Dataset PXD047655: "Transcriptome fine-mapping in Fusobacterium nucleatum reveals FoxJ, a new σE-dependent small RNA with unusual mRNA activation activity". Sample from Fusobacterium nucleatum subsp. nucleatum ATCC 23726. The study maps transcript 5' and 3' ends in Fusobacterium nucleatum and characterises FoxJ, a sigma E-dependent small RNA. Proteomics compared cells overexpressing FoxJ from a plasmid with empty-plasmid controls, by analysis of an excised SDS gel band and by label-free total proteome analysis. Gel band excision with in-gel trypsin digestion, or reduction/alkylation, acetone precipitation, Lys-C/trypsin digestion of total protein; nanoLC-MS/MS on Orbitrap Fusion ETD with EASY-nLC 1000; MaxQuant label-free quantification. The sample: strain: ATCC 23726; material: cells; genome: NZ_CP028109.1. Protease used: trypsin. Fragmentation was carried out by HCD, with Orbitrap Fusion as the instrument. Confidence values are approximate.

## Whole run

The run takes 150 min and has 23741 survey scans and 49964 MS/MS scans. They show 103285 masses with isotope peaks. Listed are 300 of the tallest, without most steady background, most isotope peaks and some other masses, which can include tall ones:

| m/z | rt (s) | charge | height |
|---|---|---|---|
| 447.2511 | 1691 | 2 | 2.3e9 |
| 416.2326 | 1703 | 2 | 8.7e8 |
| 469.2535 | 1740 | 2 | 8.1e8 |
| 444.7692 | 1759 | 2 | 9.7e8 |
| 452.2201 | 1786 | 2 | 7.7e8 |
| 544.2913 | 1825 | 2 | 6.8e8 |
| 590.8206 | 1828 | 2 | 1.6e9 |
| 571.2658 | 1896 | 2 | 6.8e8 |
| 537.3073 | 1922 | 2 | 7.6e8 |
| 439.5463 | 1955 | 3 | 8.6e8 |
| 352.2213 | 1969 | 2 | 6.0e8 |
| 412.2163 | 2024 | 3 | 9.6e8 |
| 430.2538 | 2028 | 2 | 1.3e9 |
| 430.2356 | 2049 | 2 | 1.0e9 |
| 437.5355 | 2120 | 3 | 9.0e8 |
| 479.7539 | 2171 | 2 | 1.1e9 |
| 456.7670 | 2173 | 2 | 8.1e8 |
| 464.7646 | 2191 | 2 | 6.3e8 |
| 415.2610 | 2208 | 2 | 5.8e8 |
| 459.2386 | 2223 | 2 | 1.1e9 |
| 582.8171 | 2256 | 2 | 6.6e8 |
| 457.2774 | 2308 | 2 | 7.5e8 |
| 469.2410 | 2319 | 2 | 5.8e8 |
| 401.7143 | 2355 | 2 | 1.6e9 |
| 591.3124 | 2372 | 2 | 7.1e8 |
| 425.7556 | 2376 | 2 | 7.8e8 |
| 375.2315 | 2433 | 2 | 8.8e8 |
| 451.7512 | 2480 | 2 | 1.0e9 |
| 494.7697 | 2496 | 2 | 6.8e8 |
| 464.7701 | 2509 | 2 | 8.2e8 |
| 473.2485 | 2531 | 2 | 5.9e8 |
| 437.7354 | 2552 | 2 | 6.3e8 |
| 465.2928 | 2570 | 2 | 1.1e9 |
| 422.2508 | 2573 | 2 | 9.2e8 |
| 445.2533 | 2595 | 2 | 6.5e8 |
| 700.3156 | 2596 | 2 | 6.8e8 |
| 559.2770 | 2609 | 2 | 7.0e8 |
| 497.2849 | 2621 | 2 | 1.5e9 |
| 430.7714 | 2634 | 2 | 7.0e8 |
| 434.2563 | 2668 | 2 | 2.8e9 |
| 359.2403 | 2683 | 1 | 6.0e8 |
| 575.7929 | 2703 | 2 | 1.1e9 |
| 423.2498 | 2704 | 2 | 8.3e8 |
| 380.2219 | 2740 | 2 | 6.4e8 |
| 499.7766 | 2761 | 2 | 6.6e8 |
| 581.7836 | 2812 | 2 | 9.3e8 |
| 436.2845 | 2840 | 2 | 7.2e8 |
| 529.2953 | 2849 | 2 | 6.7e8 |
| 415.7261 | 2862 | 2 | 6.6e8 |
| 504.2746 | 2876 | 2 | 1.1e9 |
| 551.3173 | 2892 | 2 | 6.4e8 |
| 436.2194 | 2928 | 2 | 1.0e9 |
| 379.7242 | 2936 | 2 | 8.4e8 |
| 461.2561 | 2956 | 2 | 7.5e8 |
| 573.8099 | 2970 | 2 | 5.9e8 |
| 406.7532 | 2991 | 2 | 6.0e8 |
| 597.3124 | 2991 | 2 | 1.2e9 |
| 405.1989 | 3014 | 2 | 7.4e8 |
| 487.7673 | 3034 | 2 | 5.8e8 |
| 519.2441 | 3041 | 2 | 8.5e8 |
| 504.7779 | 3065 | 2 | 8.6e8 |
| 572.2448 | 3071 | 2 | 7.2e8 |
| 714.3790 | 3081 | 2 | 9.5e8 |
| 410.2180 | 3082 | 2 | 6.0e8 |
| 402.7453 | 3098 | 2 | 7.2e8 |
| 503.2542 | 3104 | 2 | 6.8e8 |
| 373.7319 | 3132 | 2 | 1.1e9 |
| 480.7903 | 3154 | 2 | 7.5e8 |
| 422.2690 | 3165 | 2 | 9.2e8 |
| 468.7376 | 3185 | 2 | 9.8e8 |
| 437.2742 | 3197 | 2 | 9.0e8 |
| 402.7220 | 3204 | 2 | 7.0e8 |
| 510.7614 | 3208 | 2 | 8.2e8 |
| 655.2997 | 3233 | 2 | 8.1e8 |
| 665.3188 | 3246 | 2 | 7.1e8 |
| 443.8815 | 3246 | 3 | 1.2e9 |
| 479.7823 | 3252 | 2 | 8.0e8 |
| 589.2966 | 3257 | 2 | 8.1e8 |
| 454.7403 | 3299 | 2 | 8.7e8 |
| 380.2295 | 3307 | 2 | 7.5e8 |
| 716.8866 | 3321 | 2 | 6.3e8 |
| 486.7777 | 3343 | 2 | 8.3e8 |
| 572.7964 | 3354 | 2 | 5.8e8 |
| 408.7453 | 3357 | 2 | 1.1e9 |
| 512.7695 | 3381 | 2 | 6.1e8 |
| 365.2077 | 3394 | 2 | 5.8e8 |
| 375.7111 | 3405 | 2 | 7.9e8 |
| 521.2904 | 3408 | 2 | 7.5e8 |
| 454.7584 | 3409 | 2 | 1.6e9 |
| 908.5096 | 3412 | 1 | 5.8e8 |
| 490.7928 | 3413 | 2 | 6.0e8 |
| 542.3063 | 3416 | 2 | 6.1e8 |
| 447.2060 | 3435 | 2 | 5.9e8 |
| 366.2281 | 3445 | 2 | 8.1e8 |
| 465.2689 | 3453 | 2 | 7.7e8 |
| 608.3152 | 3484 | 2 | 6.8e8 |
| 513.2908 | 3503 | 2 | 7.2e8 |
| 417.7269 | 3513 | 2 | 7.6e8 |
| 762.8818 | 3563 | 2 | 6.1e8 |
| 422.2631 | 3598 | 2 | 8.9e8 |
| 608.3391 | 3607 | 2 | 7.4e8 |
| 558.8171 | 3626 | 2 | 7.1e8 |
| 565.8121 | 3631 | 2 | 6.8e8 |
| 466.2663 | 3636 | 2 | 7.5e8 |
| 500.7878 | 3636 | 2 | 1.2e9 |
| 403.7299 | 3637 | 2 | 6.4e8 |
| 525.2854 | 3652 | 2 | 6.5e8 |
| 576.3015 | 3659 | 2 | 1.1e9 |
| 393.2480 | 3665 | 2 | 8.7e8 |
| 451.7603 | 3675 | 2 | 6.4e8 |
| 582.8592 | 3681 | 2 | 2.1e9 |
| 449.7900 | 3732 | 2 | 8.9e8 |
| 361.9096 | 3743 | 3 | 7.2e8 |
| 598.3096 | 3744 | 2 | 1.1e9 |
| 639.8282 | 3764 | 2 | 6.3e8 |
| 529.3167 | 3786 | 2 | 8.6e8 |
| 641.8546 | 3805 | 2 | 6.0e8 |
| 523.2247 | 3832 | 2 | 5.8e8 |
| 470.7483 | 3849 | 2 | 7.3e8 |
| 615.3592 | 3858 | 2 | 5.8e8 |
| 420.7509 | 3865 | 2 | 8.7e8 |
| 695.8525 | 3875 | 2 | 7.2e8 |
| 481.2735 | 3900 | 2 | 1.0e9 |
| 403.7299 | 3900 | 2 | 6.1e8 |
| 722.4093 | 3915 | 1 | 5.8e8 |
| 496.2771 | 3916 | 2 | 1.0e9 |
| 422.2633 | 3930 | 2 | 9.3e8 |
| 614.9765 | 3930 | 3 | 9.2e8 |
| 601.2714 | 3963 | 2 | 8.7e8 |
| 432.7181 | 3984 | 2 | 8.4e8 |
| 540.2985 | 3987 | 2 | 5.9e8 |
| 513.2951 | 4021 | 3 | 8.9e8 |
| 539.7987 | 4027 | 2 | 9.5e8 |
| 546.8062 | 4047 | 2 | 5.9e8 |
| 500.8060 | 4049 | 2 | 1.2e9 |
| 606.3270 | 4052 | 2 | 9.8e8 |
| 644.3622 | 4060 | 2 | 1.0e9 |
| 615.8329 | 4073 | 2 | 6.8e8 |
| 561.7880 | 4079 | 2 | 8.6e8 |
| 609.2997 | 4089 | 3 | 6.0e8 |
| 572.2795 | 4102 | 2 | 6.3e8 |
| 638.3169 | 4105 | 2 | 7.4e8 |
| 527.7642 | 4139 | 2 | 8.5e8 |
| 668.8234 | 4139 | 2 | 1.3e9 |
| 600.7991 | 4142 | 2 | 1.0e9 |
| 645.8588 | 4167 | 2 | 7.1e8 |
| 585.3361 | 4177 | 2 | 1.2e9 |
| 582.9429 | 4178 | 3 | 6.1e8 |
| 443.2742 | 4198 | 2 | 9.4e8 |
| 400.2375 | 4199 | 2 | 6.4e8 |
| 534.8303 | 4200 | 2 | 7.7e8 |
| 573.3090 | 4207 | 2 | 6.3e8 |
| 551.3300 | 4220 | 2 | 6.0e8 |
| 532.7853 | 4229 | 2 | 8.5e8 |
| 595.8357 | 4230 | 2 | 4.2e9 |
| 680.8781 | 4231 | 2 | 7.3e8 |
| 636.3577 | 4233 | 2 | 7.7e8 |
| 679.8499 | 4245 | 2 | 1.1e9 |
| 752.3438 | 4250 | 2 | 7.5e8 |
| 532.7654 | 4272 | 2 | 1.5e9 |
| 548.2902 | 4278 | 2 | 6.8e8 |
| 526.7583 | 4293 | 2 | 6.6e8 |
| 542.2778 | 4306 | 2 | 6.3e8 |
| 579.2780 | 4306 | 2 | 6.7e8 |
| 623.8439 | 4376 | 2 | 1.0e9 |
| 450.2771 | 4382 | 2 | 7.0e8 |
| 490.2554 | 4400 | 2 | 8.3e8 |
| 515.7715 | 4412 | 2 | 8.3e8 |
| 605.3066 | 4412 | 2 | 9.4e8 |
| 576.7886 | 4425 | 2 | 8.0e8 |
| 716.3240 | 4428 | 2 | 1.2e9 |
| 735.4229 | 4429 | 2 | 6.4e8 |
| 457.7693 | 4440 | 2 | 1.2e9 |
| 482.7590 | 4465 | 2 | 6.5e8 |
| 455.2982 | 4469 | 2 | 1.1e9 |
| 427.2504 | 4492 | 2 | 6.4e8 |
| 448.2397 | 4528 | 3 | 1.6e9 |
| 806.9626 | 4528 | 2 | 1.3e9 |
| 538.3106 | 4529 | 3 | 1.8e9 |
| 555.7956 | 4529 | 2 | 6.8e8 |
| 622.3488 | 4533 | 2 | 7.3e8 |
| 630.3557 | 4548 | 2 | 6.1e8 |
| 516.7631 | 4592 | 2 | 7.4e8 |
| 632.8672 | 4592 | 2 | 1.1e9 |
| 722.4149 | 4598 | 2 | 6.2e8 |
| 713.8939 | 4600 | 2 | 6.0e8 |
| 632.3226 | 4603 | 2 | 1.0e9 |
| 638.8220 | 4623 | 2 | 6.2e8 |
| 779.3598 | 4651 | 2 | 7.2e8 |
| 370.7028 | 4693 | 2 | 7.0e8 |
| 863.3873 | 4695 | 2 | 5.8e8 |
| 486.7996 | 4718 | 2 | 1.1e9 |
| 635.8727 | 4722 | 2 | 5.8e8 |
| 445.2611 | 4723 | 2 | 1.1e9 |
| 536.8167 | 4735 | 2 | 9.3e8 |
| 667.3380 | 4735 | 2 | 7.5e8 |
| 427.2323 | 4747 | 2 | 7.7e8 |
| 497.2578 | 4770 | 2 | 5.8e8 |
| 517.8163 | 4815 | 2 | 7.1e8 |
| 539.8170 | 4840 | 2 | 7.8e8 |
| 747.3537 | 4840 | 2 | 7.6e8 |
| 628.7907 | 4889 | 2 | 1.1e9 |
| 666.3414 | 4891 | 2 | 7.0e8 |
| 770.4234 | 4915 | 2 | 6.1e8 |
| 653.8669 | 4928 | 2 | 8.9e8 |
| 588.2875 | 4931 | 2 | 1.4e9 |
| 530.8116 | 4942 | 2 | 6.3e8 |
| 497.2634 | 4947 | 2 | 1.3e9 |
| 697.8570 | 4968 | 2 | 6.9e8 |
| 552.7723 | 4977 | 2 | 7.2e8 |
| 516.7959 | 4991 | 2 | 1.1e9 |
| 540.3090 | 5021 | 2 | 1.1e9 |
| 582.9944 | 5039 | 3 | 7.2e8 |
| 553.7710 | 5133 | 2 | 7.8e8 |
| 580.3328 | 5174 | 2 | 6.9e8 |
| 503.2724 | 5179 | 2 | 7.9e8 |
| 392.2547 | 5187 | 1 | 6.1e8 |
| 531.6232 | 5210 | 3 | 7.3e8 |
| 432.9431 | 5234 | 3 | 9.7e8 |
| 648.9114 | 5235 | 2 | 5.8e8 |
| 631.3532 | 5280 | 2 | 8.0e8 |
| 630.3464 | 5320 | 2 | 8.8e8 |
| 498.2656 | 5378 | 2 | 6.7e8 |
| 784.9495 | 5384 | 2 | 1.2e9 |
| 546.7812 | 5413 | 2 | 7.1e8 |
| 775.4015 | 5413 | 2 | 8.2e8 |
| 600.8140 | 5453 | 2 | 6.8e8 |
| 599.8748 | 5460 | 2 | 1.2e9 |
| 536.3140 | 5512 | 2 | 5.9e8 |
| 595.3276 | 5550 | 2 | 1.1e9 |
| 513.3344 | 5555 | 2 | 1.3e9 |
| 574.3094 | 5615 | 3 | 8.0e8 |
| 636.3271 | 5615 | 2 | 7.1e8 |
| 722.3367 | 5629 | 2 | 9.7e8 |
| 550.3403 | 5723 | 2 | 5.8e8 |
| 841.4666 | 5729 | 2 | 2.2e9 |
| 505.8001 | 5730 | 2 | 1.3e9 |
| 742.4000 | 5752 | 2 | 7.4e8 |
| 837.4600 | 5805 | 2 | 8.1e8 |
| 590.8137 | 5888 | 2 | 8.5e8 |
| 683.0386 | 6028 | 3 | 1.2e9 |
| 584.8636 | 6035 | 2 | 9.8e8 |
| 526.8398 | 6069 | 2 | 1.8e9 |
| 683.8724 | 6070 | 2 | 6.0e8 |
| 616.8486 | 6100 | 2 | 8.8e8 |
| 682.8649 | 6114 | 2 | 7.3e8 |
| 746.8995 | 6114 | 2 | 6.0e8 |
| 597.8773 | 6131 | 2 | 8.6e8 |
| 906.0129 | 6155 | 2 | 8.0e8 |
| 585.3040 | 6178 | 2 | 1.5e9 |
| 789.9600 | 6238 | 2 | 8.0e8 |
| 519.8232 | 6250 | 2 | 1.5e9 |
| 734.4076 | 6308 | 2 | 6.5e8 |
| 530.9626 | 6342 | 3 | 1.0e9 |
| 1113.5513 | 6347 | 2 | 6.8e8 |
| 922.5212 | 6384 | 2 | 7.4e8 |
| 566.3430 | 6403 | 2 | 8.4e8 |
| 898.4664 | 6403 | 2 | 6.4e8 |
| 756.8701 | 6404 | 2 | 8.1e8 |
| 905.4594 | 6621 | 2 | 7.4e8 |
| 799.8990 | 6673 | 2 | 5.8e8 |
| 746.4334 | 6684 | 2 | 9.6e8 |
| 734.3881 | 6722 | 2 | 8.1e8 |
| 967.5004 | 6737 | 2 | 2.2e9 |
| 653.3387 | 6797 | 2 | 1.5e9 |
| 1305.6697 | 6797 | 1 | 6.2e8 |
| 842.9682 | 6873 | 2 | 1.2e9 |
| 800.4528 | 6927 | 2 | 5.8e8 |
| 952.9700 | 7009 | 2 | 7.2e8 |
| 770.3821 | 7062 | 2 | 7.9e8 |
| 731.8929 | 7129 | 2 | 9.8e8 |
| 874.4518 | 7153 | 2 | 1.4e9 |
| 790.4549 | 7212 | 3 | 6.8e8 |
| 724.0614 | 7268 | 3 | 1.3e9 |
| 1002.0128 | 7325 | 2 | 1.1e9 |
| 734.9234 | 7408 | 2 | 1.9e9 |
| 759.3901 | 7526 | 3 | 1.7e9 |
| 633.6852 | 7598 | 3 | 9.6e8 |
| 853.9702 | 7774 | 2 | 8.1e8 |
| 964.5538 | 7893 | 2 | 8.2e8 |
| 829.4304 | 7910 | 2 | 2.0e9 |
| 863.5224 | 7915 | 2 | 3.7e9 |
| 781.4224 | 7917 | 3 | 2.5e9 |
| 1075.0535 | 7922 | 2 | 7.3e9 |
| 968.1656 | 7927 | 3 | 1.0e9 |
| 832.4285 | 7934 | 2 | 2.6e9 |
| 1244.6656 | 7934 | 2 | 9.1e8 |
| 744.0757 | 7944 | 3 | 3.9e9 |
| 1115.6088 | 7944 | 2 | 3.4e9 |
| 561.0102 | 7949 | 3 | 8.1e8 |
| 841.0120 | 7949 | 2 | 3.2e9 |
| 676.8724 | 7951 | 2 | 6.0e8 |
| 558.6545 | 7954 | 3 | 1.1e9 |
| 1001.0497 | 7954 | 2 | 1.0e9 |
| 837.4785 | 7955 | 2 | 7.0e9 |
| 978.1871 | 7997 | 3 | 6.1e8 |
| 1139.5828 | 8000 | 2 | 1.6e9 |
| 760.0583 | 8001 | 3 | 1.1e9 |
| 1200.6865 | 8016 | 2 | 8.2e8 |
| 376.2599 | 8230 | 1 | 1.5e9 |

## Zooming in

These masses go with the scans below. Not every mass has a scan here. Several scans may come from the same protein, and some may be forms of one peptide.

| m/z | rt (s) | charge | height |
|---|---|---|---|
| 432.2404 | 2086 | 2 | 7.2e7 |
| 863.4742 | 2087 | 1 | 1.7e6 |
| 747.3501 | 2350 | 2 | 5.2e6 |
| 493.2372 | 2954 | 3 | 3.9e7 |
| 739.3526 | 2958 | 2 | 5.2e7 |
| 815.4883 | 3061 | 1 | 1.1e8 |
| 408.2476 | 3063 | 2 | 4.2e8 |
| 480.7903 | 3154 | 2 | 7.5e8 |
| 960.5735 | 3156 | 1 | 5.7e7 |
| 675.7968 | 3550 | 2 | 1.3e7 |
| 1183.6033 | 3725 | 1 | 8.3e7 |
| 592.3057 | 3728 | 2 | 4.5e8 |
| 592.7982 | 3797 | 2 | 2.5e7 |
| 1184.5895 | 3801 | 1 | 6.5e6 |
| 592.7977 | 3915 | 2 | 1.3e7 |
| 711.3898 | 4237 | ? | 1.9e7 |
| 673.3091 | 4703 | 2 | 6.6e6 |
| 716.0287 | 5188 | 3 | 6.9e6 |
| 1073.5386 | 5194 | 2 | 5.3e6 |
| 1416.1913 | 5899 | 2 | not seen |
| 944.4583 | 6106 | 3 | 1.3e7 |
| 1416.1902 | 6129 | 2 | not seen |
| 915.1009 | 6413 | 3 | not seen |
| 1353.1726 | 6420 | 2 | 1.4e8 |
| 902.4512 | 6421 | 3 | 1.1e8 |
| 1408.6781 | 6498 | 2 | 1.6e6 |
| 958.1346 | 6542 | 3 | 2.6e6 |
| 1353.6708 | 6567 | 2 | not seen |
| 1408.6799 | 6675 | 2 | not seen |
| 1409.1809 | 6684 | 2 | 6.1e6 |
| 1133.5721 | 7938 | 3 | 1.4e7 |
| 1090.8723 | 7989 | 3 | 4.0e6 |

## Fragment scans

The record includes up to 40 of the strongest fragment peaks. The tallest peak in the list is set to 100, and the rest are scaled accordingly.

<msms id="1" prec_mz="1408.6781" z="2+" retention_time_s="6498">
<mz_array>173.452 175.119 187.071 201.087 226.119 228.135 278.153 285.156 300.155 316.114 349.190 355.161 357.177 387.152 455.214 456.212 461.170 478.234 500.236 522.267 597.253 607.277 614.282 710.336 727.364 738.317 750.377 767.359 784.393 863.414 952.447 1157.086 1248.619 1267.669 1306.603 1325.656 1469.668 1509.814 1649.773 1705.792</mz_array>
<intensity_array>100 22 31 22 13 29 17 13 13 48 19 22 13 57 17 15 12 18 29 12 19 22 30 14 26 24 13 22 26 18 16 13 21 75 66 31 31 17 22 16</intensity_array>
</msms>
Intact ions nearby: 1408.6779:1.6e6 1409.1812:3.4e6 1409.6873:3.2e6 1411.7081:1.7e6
Best candidate: ADEALNIGLVN[Deamidated]HVYPQETLMEEAMK
How sure: 95%
Alternatives: none close
Annotated peaks:
278.153 → y2
349.190 → y3
478.234 → y4
607.277 → y5
738.317 → y6
952.447 → y8
1306.603 → y11
1469.668 → y12
1705.792 → y14
187.071 → b2
316.114 → b3
387.152 → b4
500.236 → b5
614.282 → b6
727.364 → b7
784.393 → b8
1248.619 → b12
597.253 → b6-NH3
710.336 → b7-NH3
767.359 → b8-NH3
201.087 → int(EA)
226.119 → int(PQ)
228.135 → int(LN)
285.156 → int(NIG)
355.161 → int(PQE)
456.212 → int(PQET)
461.170 → int(MEEA)

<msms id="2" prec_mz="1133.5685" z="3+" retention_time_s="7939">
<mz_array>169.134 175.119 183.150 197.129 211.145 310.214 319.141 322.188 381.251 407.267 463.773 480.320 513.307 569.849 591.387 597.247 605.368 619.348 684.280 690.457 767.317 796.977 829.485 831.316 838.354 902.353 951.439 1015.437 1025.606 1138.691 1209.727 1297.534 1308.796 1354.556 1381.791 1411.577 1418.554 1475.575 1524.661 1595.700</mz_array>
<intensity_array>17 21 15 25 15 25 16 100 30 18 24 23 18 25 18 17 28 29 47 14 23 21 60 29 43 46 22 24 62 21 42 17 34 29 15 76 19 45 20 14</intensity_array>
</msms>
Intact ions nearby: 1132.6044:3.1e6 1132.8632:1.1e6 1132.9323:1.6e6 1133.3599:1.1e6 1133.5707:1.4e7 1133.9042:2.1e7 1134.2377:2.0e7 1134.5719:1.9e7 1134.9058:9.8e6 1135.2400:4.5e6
Best candidate: KIETFPLPVIAVINGFALGGGC[Carbamidomethyl]ELAM[Oxidation]SC[Carbamidomethyl]DFR
How sure: 99%
Alternatives: none close
Annotated peaks:
175.119 → y1
322.188 → y2
597.247 → y4
684.280 → y5
831.316 → y6
902.353 → y7
1015.437 → y8
1418.554 → y12
1475.575 → y13
619.348 → b5
829.485 → b7
463.773 → b8^2
1025.606 → b9
513.307 → b9^2
1138.691 → b10
569.849 → b10^2
1209.727 → b11
605.368 → b11^2
1308.796 → b12
796.977 → b15^2
767.317 → y6-CH4SO
838.354 → y7-CH4SO
951.439 → y8-CH4SO
1297.534 → y11-CH4SO
1354.556 → y12-CH4SO
1411.577 → y13-CH4SO
1524.661 → y14-CH4SO
1595.700 → y15-CH4SO
169.134 → int(PV-CO)
183.150 → int(PL-CO)
197.129 → int(PV)
211.145 → int(PL)
310.214 → int(LPV)
319.141 → int(NGF)
381.251 → int(PVIA)
407.267 → int(PLPV)
480.320 → int(PVIAV)
591.387 → int(PLPVIA)

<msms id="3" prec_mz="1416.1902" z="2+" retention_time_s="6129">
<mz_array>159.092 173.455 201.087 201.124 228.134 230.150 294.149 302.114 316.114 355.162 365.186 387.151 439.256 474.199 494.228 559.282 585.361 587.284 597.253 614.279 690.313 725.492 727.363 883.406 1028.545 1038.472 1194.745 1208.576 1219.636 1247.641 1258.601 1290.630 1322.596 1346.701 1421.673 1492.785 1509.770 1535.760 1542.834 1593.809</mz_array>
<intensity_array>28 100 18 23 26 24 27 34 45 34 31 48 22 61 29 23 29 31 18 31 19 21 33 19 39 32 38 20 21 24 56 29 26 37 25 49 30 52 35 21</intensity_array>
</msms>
Compared with scan 1, this peptide measures about 15.02 Da heavier. Recurring here: scan 1's b3, b4, b6 and b7.
Best candidate: ADEALNIGLVNHVYPQETLMEEAM[Oxidation]K
How sure: 90%
Alternatives: none close
Annotated peaks:
294.149 → y2
365.186 → y3
494.228 → y4
1322.596 → y11
316.114 → b3
387.151 → b4
614.279 → b6
727.363 → b7
1247.641 → b12
1346.701 → b13
1509.770 → b14
230.150 → y2-CH4SO
690.313 → y6-CH4SO
1258.601 → y11-CH4SO
1421.673 → y12-CH4SO
597.253 → b6-NH3
355.162 → int(PQE)

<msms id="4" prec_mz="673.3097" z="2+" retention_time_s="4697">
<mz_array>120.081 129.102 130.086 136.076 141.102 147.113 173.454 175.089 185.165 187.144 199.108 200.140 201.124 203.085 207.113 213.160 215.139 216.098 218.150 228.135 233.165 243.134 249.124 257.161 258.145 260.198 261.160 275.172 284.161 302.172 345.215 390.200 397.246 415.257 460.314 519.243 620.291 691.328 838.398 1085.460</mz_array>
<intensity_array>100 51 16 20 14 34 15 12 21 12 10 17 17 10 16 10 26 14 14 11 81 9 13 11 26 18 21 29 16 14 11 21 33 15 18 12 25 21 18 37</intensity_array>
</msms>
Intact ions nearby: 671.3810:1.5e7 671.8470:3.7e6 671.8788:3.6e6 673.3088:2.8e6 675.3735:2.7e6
Best candidate: LFGSCFATEDQK
How sure: 99%
Alternatives: none close
Annotated peaks:
147.113 → y1
275.172 → y2
390.200 → y3
519.243 → y4
620.291 → y5
691.328 → y6
838.398 → y7
1085.460 → y10
261.160 → b2
129.102 → y1-H2O
130.086 → y1-NH3
257.161 → y2-H2O
258.145 → y2-NH3
233.165 → a2
120.081 → F immonium

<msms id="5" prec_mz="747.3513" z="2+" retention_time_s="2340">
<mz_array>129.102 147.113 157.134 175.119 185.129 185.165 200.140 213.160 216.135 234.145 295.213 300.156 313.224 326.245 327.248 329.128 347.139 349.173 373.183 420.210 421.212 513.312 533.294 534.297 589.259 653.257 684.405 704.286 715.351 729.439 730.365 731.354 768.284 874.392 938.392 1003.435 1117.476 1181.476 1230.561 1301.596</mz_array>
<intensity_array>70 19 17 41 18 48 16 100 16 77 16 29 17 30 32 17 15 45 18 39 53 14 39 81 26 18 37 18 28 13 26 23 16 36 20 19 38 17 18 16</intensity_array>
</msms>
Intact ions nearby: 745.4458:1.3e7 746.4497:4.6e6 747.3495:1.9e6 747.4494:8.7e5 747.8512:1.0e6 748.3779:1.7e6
Best candidate: KAINEGIDTDM[Oxidation]DR
How sure: 90%
Alternatives: none close
Annotated peaks:
175.119 → y1
653.257 → y5
768.284 → y6
938.392 → y8
1181.476 → y10
200.140 → b2
313.224 → b3
373.183 → y3-CH4SO
589.259 → y5-CH4SO
704.286 → y6-CH4SO
874.392 → y8-CH4SO
1003.435 → y9-CH4SO
1117.476 → y10-CH4SO
1230.561 → y11-CH4SO
1301.596 → y12-CH4SO
295.213 → b3-H2O
715.351 → precursor-CH4SO^2

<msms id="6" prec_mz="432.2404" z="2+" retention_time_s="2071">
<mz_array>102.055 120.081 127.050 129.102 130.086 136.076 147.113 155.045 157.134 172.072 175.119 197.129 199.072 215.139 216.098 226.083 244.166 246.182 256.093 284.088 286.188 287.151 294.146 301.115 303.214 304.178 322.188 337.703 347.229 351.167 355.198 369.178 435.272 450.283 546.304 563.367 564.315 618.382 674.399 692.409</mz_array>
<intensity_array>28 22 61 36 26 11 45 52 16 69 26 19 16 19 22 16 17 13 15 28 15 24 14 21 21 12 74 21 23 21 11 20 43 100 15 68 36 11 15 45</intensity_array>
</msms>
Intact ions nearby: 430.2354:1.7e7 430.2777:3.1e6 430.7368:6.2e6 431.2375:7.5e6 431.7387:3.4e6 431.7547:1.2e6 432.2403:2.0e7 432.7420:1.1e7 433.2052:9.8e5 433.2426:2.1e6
Best candidate: GNEIFRK
How sure: 99%
Alternatives: none close
Annotated peaks:
147.113 → y1
303.214 → y2
450.283 → y3
563.367 → y4
692.409 → y5
172.072 → b2
301.115 → b3
129.102 → y1-H2O
130.086 → y1-NH3
286.188 → y2-NH3
674.399 → y5-H2O
337.703 → y5-H2O^2
155.045 → b2-NH3
284.088 → b3-NH3
304.178 → int(FR)
546.304 → int(EIFR)
102.055 → E immonium
120.081 → F immonium

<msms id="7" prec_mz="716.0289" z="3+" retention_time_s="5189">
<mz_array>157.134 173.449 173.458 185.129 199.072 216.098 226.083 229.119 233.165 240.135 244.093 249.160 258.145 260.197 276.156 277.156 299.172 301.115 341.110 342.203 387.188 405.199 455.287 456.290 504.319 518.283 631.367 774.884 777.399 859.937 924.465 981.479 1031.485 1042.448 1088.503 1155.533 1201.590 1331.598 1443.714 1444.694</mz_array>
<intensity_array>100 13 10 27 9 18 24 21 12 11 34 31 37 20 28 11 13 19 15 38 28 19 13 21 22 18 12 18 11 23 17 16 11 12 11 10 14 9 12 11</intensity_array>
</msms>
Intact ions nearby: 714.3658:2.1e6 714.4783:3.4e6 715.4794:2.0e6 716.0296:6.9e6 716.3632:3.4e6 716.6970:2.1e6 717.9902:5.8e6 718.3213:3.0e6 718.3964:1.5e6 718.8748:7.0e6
Best candidate: AINEGIDTDMDRAIIIEEK
How sure: 99%
Alternatives: none close
Annotated peaks:
276.156 → y2
405.199 → y3
518.283 → y4
631.367 → y5
774.884 → y13^2
859.937 → y15^2
924.465 → y16^2
981.479 → y17^2
185.129 → b2
299.172 → b3
1331.598 → b12
258.145 → y2-H2O
387.188 → y3-H2O
1042.448 → b10-H2O
157.134 → a2
216.098 → int(NE-CO)
226.083 → int(NE-H2O)
229.119 → int(ID)
244.093 → int(NE)
301.115 → int(NEG)

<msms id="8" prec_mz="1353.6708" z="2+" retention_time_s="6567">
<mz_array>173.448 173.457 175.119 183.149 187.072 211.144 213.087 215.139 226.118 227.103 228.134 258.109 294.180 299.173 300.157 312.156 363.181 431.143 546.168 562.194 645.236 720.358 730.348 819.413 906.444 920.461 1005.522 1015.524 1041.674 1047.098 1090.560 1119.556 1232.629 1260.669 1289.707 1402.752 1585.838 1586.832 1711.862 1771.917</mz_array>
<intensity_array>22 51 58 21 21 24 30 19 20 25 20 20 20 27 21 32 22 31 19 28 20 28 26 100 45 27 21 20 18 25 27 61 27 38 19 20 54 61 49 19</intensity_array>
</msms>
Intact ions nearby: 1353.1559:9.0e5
Best candidate: IC[Carbamidomethyl]SENAIFGQPEVGLGITPGFGGTQR at M+1
How sure: 30%
Alternatives: IC[Carbamidomethyl]SEN[Deamidated]AIFGQPEVGLGITPGFGGTQR, 15%; IC[Carbamidomethyl]SENAIFGQ[Deamidated]PEVGLGITPGFGGTQR, 10%
Annotated peaks for the leading candidate:
175.119 → y1
819.413 → y8
920.461 → y9
1090.560 → y11
1260.669 → y13
1585.838 → y16
1015.524 → y10-H2O
228.134 → int(GLG)
299.173 → int(NAI)
1586.832 → y16 13C

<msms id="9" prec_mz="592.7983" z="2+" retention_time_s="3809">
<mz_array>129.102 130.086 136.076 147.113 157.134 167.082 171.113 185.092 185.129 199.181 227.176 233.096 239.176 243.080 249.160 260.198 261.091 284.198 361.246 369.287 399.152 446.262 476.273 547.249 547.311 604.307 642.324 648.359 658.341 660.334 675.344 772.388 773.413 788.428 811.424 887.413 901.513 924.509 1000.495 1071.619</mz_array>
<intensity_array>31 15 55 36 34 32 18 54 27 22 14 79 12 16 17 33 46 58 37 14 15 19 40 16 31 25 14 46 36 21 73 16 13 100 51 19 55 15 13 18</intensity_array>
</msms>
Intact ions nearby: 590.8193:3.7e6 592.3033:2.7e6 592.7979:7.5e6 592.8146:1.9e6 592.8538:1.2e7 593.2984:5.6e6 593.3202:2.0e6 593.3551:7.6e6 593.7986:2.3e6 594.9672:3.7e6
Best candidate: EMIYTAN[Deamidated]TIK
How sure: 99%
Alternatives: none close
Annotated peaks:
147.113 → y1
260.198 → y2
361.246 → y3
476.273 → y4
547.311 → y5
648.359 → y6
811.424 → y7
924.509 → y8
261.091 → b2
129.102 → y1-H2O
130.086 → y1-NH3
243.080 → b2-H2O
233.096 → a2
136.076 → Y immonium

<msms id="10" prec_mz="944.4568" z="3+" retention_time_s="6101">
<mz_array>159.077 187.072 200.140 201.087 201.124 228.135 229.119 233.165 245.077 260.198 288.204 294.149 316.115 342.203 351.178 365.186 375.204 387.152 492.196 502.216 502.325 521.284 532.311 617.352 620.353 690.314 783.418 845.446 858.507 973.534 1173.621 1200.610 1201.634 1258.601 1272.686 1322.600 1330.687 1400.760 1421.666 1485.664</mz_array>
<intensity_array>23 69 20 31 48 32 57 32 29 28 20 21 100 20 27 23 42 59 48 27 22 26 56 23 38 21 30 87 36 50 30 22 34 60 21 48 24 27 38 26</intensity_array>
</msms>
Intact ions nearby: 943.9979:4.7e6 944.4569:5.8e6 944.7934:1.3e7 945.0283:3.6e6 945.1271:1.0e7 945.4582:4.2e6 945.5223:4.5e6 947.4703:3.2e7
The same neutral mass as scan 3, in a different charge state and at about the same time. Shared peaks include scan 3's b3, b4, y2, y3 and y11.
Best candidate: ADEALNIGLVNHVYPQETLMEEAM[Oxidation]K
How sure: 90%
Alternatives: none close
Annotated peaks:
294.149 → y2
365.186 → y3
1322.600 → y11
1485.664 → y12
187.072 → b2
316.115 → b3
387.152 → b4
690.314 → y6-CH4SO
1258.601 → y11-CH4SO
1421.666 → y12-CH4SO
159.077 → a2
351.178 → int(VNH)
Probably co-isolated: DLLSQEDIDGGLVGGASLK, charge 2, m/z 943.99; its peaks: b2 229.119, y2 260.198, b3 342.203, y6 532.311, y10 858.507, y11 973.534, y14 1330.687

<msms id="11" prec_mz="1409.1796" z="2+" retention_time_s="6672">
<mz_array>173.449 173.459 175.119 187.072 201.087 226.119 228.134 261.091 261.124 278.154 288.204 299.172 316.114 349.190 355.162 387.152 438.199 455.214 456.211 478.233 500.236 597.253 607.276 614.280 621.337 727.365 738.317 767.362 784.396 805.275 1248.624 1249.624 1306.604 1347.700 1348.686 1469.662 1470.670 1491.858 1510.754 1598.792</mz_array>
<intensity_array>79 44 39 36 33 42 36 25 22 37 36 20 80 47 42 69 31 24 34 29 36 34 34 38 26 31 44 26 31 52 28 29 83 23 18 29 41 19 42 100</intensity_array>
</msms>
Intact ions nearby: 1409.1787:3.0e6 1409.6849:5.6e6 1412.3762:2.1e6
Best candidate: ADEALNVGLVNH[Oxidation]VYPQETLMEEAMK
How sure: 98%
Alternatives: none close
Annotated peaks:
278.154 → y2
349.190 → y3
478.233 → y4
607.276 → y5
738.317 → y6
1306.604 → y11
1469.662 → y12
187.072 → b2
316.114 → b3
387.152 → b4
500.236 → b5
614.280 → b6
1249.624 → b12
1348.686 → b13
261.124 → y2-NH3
597.253 → b6-NH3
201.087 → int(EA)
226.119 → int(PQ)
228.134 → int(LN)
261.091 → int(ME)
299.172 → int(ALN)
355.162 → int(PQE)
456.211 → int(PQET)
1470.670 → y12 13C

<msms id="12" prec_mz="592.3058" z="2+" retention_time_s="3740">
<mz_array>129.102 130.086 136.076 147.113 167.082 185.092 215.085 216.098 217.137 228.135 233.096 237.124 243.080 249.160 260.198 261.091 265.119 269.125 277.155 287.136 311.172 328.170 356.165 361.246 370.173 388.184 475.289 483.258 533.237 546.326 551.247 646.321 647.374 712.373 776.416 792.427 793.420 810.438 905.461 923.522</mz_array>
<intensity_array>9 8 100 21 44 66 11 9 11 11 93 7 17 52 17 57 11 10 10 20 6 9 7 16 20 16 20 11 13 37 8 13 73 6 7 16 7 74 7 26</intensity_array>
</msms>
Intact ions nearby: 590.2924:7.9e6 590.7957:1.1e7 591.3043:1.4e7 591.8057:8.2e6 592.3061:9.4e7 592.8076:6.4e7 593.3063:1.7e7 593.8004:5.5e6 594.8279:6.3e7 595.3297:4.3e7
Against scan 9, this peptide measures about 0.99 Da lighter. The peaks in common include scan 9's b2, y1, y2 and y3. Shifted by that mass: that scan's y4 to 475.289, y5 to 546.326, y6 to 647.374, y7 to 810.438, y8 to 923.522.
Best candidate: EMIYTANTIK
How sure: 99%
Alternatives: none close
Annotated peaks:
147.113 → y1
260.198 → y2
361.246 → y3
475.289 → y4
546.326 → y5
647.374 → y6
810.438 → y7
923.522 → y8
261.091 → b2
129.102 → y1-H2O
130.086 → y1-NH3
792.427 → y7-H2O
243.080 → b2-H2O
356.165 → b3-H2O
233.096 → a2
216.098 → int(NT)
237.124 → int(YT-CO)
249.160 → int(IY-CO)
265.119 → int(YT)
269.125 → int(TAN-H2O)
277.155 → int(IY)
287.136 → int(TAN)
388.184 → int(TANT)
136.076 → Y immonium

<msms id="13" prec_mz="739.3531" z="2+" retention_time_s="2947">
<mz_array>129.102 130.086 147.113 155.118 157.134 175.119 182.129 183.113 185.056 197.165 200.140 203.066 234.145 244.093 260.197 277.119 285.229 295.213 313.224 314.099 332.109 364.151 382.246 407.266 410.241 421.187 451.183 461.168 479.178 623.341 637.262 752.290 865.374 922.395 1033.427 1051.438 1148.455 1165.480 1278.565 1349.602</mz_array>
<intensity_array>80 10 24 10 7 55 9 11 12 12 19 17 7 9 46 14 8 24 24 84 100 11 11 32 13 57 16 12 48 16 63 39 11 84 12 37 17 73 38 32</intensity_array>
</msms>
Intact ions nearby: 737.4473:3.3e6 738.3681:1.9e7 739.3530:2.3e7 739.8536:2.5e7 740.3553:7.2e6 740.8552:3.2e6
Against scan 5, this peptide measures about 16.00 Da lighter. Recurring here: that scan's b2, b3 and y1. Moved by the same mass: scan 5's y5 to 637.262, y6 to 752.290, y8 to 922.395, y10 to 1165.480.
Best candidate: KAINEGIDTDMDR
How sure: 99%
Alternatives: none close
Annotated peaks:
175.119 → y1
421.187 → y3
637.262 → y5
752.290 → y6
865.374 → y7
922.395 → y8
1051.438 → y9
1165.480 → y10
1278.565 → y11
1349.602 → y12
200.140 → b2
313.224 → b3
1033.427 → y9-H2O
1148.455 → y10-NH3
182.129 → b2-H2O
183.113 → b2-NH3
295.213 → b3-H2O
410.241 → b4-NH3
285.229 → a3
244.093 → int(NE)
314.099 → int(DTD-H2O)
332.109 → int(DTD)

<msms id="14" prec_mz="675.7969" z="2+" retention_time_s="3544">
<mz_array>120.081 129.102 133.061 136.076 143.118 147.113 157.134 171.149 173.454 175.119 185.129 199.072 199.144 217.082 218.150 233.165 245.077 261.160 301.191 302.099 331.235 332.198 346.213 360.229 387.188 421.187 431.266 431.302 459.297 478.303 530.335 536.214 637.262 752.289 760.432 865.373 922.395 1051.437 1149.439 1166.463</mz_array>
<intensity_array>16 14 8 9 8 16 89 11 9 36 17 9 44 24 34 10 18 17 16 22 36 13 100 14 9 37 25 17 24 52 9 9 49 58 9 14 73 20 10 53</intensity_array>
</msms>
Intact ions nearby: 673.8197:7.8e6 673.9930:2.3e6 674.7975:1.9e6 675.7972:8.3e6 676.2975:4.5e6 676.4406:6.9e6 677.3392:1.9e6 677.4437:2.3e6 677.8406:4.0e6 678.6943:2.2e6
Relative to scan 13, this peptide measures about 127.11 Da lighter. Shared peaks include that scan's y1, y3, y5, y6, y7, y8 and y9.
Best candidate: AIN[Deamidated]EGIDTDMDR
How sure: 99%
Alternatives: none close
Annotated peaks:
175.119 → y1
421.187 → y3
536.214 → y4
637.262 → y5
752.289 → y6
865.373 → y7
922.395 → y8
1051.437 → y9
1166.463 → y10
185.129 → b2
1149.439 → y10-NH3
157.134 → a2
199.072 → int(DT-H2O)
217.082 → int(DT)
245.077 → int(N[Deamidated]E)
302.099 → int(N[Deamidated]EG)
387.188 → int(GIDT)

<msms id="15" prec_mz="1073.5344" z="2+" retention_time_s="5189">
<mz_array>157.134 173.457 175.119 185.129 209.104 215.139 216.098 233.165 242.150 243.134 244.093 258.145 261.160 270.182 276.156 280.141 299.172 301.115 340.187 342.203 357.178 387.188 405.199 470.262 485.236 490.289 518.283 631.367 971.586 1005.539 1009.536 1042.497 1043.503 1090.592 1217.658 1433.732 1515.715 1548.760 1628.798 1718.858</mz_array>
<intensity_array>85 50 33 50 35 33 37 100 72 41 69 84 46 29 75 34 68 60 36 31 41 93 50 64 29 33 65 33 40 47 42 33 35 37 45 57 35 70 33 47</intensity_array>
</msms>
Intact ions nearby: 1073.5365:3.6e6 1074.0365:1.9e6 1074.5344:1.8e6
Same neutral mass as scan 7, at another charge and at about the same time. Shared peaks include scan 7's b2, b3, y2, y3, y4 and y5.
Best candidate: AINEGIDTDMDRAIIIEEK
How sure: 99%
Alternatives: none close
Annotated peaks:
276.156 → y2
405.199 → y3
518.283 → y4
631.367 → y5
971.586 → y8
1217.658 → y10
1433.732 → y12
1548.760 → y13
1718.858 → y15
185.129 → b2
299.172 → b3
485.236 → b5
1515.715 → b14
1628.798 → b15
258.145 → y2-H2O
387.188 → y3-H2O
157.134 → a2
215.139 → int(IE-CO)
216.098 → int(NE-CO)
243.134 → int(IE)
244.093 → int(NE)
301.115 → int(NEG)
357.178 → int(INE)

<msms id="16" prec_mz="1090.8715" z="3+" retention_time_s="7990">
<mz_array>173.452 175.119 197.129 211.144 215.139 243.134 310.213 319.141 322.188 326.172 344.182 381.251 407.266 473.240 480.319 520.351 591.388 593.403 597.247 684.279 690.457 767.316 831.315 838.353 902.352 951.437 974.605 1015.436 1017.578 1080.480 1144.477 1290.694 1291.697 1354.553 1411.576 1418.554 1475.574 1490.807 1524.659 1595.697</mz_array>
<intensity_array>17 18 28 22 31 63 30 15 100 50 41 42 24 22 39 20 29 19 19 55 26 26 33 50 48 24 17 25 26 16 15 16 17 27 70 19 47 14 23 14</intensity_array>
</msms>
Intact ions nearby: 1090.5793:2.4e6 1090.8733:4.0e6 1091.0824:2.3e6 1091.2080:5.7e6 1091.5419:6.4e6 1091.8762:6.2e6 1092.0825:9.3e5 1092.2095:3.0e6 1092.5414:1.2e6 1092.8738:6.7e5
Against scan 2, this peptide measures about 128.09 Da lighter. Shared peaks include scan 2's y2, y4, y5, y6, y7, y8, y12 and y13.
Best candidate: IETFPLPVIAVINGFALGGGC[Carbamidomethyl]ELAM[Oxidation]SC[Carbamidomethyl]DFR
How sure: 90%
Alternatives: none close
Annotated peaks:
175.119 → y1
322.188 → y2
597.247 → y4
684.279 → y5
831.315 → y6
902.352 → y7
1015.436 → y8
1144.477 → y9
1418.554 → y12
1475.574 → y13
243.134 → b2
344.182 → b3
767.316 → y6-CH4SO
838.353 → y7-CH4SO
951.437 → y8-CH4SO
1080.480 → y9-CH4SO
1354.553 → y12-CH4SO
1411.576 → y13-CH4SO
1524.659 → y14-CH4SO
1595.697 → y15-CH4SO
326.172 → b3-H2O
473.240 → b4-H2O
215.139 → a2
197.129 → int(PV)
211.144 → int(PL)
310.213 → int(LPV)
319.141 → int(NGF)
381.251 → int(PVIA)
407.266 → int(PLPV)
480.319 → int(PVIAV)
520.351 → int(PLPVI)
591.388 → int(PLPVIA)
593.403 → int(PVIAVI)

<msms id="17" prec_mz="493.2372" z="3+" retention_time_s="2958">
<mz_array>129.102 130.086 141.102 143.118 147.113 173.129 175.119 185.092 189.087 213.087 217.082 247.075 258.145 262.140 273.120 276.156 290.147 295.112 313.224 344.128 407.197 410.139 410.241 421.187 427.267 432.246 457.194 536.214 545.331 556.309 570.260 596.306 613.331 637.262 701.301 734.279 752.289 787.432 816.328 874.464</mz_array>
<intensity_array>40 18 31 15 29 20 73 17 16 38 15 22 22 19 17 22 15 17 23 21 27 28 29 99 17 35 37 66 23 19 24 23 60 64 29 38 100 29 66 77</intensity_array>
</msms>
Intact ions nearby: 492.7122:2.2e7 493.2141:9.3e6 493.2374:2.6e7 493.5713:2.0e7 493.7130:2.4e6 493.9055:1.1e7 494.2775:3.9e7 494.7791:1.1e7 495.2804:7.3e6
Same neutral mass as scan 13, in a different charge state and at about the same time. The peaks in common include scan 13's b3, y1, y3, y5 and y6.
Best candidate: KAINEGIDTDMDR
How sure: 99%
Alternatives: none close
Annotated peaks:
175.119 → y1
290.147 → y2
421.187 → y3
536.214 → y4
637.262 → y5
752.289 → y6
313.224 → b3
427.267 → b4
556.309 → b5
613.331 → b6
273.120 → y2-NH3
734.279 → y6-H2O
410.241 → b4-NH3
596.306 → b6-NH3
189.087 → int(DT-CO)
217.082 → int(DT)
247.075 → int(DM)
Probably co-isolated: APDMYMEK, charge 2, m/z 492.71; its peaks: y1 147.113, y2 276.156, y3 407.197, y4 570.260, y5 701.301, y6 816.328

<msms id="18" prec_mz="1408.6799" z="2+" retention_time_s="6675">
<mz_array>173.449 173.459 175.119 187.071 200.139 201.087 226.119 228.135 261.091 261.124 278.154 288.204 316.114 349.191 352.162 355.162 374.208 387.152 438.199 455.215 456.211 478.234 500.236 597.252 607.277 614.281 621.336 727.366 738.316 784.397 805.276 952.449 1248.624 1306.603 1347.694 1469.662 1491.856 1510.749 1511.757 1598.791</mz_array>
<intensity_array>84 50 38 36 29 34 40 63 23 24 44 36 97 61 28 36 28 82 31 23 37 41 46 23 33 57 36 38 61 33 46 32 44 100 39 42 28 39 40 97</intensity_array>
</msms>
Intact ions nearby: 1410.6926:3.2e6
The same precursor as scan 1, but 3 min later. The peaks in common include that scan's y2, y3, y4, y5, y6, y8, y11 and y12.
Best candidate: ADEALNIGLVN[Deamidated]HVYPQETLMEEAMK
How sure: 95%
Alternatives: none close
Annotated peaks:
278.154 → y2
349.191 → y3
478.234 → y4
607.277 → y5
738.316 → y6
952.449 → y8
1306.603 → y11
1469.662 → y12
187.071 → b2
316.114 → b3
387.152 → b4
500.236 → b5
614.281 → b6
727.366 → b7
1248.624 → b12
1347.694 → b13
1510.749 → b14
261.124 → y2-NH3
597.252 → b6-NH3
200.139 → int(LN-CO)
201.087 → int(EA)
226.119 → int(PQ)
228.135 → int(LN)
261.091 → int(ME)
352.162 → int(VN[Deamidated]H)
355.162 → int(PQE)
456.211 → int(PQET)
1511.757 → b14 13C

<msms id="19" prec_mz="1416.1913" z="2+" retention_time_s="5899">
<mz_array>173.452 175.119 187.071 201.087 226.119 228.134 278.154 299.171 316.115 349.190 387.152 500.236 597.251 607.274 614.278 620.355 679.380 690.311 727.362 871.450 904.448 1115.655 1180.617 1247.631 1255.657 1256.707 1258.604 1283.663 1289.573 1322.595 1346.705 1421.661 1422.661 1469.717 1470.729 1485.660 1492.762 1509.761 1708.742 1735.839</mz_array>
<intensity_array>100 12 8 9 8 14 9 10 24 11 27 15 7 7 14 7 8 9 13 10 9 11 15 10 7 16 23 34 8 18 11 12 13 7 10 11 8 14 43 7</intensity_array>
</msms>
The same precursor as scan 3, but 4 min earlier. A modification may sit on another residue here, which would move the fragments between the two sites. Shared peaks include scan 3's b3, b4, b6, b7, b12, b13, b14 and y11.
Best candidate: ADEALNIGLVNHVYPQETLM[Oxidation]EEAMK
How sure: 99%
Alternatives: none close
Annotated peaks:
278.154 → y2
349.190 → y3
607.274 → y5
1322.595 → y11
1485.660 → y12
187.071 → b2
316.115 → b3
387.152 → b4
500.236 → b5
614.278 → b6
727.362 → b7
1247.631 → b12
1346.705 → b13
1509.761 → b14
690.311 → y6-CH4SO
904.448 → y8-CH4SO
1258.604 → y11-CH4SO
1421.661 → y12-CH4SO
597.251 → b6-NH3
299.171 → int(ALN)
1422.661 → y12-CH4SO 13C

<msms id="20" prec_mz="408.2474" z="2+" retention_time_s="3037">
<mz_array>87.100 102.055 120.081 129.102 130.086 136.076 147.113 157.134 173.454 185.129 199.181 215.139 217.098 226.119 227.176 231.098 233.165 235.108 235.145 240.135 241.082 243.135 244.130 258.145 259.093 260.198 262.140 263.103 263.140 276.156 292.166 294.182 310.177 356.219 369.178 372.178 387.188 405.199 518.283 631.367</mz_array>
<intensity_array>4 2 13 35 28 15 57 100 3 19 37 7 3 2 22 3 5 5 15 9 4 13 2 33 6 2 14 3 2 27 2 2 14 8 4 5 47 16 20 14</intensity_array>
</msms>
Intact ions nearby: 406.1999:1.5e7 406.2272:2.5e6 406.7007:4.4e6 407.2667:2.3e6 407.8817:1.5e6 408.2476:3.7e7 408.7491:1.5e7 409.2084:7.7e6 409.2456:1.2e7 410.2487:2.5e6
Compared with scan 15, this peptide measures about 1330.57 Da lighter. The peaks in common include scan 15's b2, y2, y3, y4 and y5.
Best candidate: AIIIEEK
How sure: 98%
Alternatives: none close
Annotated peaks:
147.113 → y1
276.156 → y2
405.199 → y3
518.283 → y4
631.367 → y5
185.129 → b2
129.102 → y1-H2O
130.086 → y1-NH3
258.145 → y2-H2O
387.188 → y3-H2O
157.134 → a2
199.181 → int(II-CO)
215.139 → int(IE-CO)
227.176 → int(II)
231.098 → int(EE-CO)
241.082 → int(EE-H2O)
243.135 → int(IE)
259.093 → int(EE)
356.219 → int(IIE)
372.178 → int(IEE)
102.055 → E immonium

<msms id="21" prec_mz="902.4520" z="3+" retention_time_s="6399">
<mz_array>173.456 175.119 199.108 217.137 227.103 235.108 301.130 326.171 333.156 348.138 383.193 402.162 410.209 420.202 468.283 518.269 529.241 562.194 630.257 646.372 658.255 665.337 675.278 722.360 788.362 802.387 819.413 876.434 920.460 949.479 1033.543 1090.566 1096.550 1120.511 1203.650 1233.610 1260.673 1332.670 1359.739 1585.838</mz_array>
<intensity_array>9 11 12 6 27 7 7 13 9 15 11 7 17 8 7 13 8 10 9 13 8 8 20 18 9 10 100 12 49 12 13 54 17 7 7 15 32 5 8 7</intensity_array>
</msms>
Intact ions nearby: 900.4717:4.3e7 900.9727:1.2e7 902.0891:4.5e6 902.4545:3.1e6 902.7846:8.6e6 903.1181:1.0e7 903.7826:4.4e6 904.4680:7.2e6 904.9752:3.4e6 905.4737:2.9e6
Best candidate: IC[Carbamidomethyl]SENAIFGQPEVGLGITPGFGGTQR
How sure: 99%
Alternatives: none close
Annotated peaks:
175.119 → y1
518.269 → y5
665.337 → y6
722.360 → y7
819.413 → y8
410.209 → y8^2
920.460 → y9
1033.543 → y10
1090.566 → y11
1203.650 → y12
1260.673 → y13
1359.739 → y14
1585.838 → y16
675.278 → b6
788.362 → b7
1120.511 → b10
802.387 → y8-NH3
658.255 → b6-NH3
333.156 → a3
199.108 → int(TP)
227.103 → int(PE)
326.171 → int(PEV)
383.193 → int(PEVG)
402.162 → int(SENA)

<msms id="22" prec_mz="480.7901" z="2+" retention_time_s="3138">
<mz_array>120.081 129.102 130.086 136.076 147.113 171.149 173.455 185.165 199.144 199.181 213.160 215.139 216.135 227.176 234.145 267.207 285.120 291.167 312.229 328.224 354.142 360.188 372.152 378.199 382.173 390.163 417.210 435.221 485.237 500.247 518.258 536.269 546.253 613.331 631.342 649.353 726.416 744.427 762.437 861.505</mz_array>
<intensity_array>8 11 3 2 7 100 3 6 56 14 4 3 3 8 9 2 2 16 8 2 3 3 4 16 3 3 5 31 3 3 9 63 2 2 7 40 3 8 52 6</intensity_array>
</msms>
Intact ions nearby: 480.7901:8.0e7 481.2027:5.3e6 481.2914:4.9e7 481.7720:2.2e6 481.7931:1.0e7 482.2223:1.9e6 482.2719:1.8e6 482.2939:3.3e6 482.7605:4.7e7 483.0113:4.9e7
Best candidate: VVLLTGSGSK
How sure: 99%
Alternatives: none close
Annotated peaks:
147.113 → y1
234.145 → y2
291.167 → y3
378.199 → y4
435.221 → y5
536.269 → y6
649.353 → y7
762.437 → y8
861.505 → y9
199.144 → b2
312.229 → b3
129.102 → y1-H2O
130.086 → y1-NH3
216.135 → y2-H2O
360.188 → y4-H2O
417.210 → y5-H2O
518.258 → y6-H2O
631.342 → y7-H2O
744.427 → y8-H2O
171.149 → a2
185.165 → int(VL-CO)
199.181 → int(LL-CO)
213.160 → int(VL)
215.139 → int(LT)
227.176 → int(LL)
328.224 → int(LLT)

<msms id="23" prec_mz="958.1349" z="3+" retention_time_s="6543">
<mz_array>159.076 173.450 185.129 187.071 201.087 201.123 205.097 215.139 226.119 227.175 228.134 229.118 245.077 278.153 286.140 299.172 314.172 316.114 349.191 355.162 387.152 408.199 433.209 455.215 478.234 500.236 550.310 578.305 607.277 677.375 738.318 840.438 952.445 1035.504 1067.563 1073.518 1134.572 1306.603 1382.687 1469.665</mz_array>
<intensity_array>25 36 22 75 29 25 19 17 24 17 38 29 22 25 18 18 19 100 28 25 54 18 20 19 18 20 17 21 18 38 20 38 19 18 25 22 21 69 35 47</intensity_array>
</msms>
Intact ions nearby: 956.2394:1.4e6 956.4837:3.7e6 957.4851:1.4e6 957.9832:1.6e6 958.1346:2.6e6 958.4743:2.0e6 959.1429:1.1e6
Against scan 19, the neutral mass is about 41.01 Da heavier. Shared peaks include scan 19's b2, b3, b4, b5, y2, y3 and y5.
Best candidate: ADEALNIGLVNH[Carbamidomethyl]VYPQETLMEEAMK
How sure: 65%
Alternatives: none close
Annotated peaks:
278.153 → y2
349.191 → y3
478.234 → y4
607.277 → y5
738.318 → y6
952.445 → y8
1306.603 → y11
1469.665 → y12
1073.518 → y18^2
187.071 → b2
316.114 → b3
387.152 → b4
500.236 → b5
159.076 → a2
185.129 → int(AL)
201.087 → int(EA)
215.139 → int(TL)
226.119 → int(PQ)
228.134 → int(LN)
245.077 → int(DE)
299.172 → int(ALN)
314.172 → int(EAL)
355.162 → int(PQE)
408.199 → int(VNH[Carbamidomethyl])

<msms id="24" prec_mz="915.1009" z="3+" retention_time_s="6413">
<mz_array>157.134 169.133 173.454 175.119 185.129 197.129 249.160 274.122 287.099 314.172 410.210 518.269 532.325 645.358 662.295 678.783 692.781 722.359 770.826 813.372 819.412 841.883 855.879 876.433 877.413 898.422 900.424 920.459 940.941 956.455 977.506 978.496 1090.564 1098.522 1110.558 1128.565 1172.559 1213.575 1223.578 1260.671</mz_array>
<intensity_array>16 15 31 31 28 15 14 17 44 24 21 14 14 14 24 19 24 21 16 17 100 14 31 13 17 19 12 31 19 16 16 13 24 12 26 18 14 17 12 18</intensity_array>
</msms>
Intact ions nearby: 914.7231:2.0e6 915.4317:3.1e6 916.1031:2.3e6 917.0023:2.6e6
Best candidate: IC[Carbamidomethyl]SENAIFGQPEVGLGITPGFGGTQR + a calcium ion in place of two protons (+37.947 Da) (site open)
How sure: 40%
Alternatives: none close
Annotated peaks:
175.119 → y1
518.269 → y5
722.359 → y7
819.412 → y8
410.210 → y8^2
920.459 → y9
1090.564 → y11
1260.671 → y13
274.122 → b2

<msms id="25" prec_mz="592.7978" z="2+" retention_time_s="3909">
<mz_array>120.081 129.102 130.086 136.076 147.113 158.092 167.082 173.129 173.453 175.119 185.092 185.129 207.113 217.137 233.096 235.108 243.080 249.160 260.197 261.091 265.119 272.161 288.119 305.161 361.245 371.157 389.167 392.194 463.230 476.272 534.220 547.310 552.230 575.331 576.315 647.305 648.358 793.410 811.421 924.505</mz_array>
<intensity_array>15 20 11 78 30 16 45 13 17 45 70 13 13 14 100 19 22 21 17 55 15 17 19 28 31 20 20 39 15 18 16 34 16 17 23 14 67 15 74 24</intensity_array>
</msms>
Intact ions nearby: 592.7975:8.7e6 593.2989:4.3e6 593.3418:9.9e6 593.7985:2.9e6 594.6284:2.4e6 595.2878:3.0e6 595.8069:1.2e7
The same precursor as scan 9, but 2 min later. The peaks in common include scan 9's y1, y2, y3, y4, y5, y6, y7 and y8.
Best candidate: EMIYTAN[Deamidated]TIK
How sure: 99%
Alternatives: none close
Annotated peaks:
147.113 → y1
260.197 → y2
361.245 → y3
476.272 → y4
547.310 → y5
648.358 → y6
811.421 → y7
924.505 → y8
261.091 → b2
129.102 → y1-H2O
130.086 → y1-NH3
793.410 → y7-H2O
243.080 → b2-H2O
233.096 → a2
265.119 → int(YT)
288.119 → int(TAN[Deamidated])
389.167 → int(TAN[Deamidated]T)
136.076 → Y immonium

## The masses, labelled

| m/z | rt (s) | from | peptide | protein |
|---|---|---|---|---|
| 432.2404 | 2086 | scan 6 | GNEIFRK | crt |
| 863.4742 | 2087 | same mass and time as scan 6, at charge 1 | GNEIFRK | crt |
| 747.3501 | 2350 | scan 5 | KAINEGIDTDM[Oxidation]DR | crt |
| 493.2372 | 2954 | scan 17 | KAINEGIDTDMDR | crt |
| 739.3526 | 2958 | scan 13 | KAINEGIDTDMDR | crt |
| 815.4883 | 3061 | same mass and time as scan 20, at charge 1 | AIIIEEK | crt |
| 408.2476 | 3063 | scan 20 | AIIIEEK | crt |
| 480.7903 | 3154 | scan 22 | VVLLTGSGSK | crt |
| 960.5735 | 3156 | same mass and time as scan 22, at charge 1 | VVLLTGSGSK | crt |
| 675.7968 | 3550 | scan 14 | AIN[Deamidated]EGIDTDMDR | crt |
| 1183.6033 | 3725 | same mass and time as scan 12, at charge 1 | EMIYTANTIK | crt |
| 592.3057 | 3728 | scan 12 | EMIYTANTIK | crt |
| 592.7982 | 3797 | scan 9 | EMIYTAN[Deamidated]TIK | crt |
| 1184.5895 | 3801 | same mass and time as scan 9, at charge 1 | EMIYTAN[Deamidated]TIK | crt |
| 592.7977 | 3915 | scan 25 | EMIYTAN[Deamidated]TIK | crt |
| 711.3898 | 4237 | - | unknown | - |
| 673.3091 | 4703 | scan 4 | LFGSCFATEDQK | crt |
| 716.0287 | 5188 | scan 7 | AINEGIDTDMDRAIIIEEK | crt |
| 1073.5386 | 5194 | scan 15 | AINEGIDTDMDRAIIIEEK | crt |
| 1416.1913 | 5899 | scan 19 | ADEALNIGLVNHVYPQETLM[Oxidation]EEAMK | crt |
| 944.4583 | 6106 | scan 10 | ADEALNIGLVNHVYPQETLMEEAM[Oxidation]K | crt |
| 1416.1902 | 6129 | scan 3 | ADEALNIGLVNHVYPQETLMEEAM[Oxidation]K | crt |
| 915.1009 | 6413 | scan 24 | IC[Carbamidomethyl]SENAIFGQPEVGLGITPGFGGTQR with a calcium ion in place of two protons (+37.947 Da); the site is not settled (only a guess) | crt, if the peptide is right |
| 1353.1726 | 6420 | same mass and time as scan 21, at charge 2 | IC[Carbamidomethyl]SENAIFGQPEVGLGITPGFGGTQR | crt |
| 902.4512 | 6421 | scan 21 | IC[Carbamidomethyl]SENAIFGQPEVGLGITPGFGGTQR | crt |
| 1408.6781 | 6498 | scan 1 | ADEALNIGLVN[Deamidated]HVYPQETLMEEAMK | crt |
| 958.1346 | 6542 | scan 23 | ADEALNIGLVNH[Carbamidomethyl]VYPQETLMEEAMK (uncertain) | crt, if the peptide is right |
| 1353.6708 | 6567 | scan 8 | IC[Carbamidomethyl]SENAIFGQPEVGLGITPGFGGTQR at M+1 (only a guess) | crt, if the peptide is right |
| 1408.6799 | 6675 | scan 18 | ADEALNIGLVN[Deamidated]HVYPQETLMEEAMK | crt |
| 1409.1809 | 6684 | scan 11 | ADEALNVGLVNH[Oxidation]VYPQETLMEEAMK | a variant or close relative of crt |
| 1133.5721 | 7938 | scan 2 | KIETFPLPVIAVINGFALGGGC[Carbamidomethyl]ELAM[Oxidation]SC[Carbamidomethyl]DFR | crt |
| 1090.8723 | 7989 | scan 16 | IETFPLPVIAVINGFALGGGC[Carbamidomethyl]ELAM[Oxidation]SC[Carbamidomethyl]DFR | crt |

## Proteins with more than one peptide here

- Scans 1, 2, 3, 4, 5, 6, 7, 9, 10, 11, 12, 13, 14, 15, 16, 17, 18, 19, 20, 21, 22 and 25: 13 peptides of Enoyl-CoA hydratase/isomerase family protein (crt, D5RAC1) or of its close relatives. Scans 8, 23 and 24 may belong here too.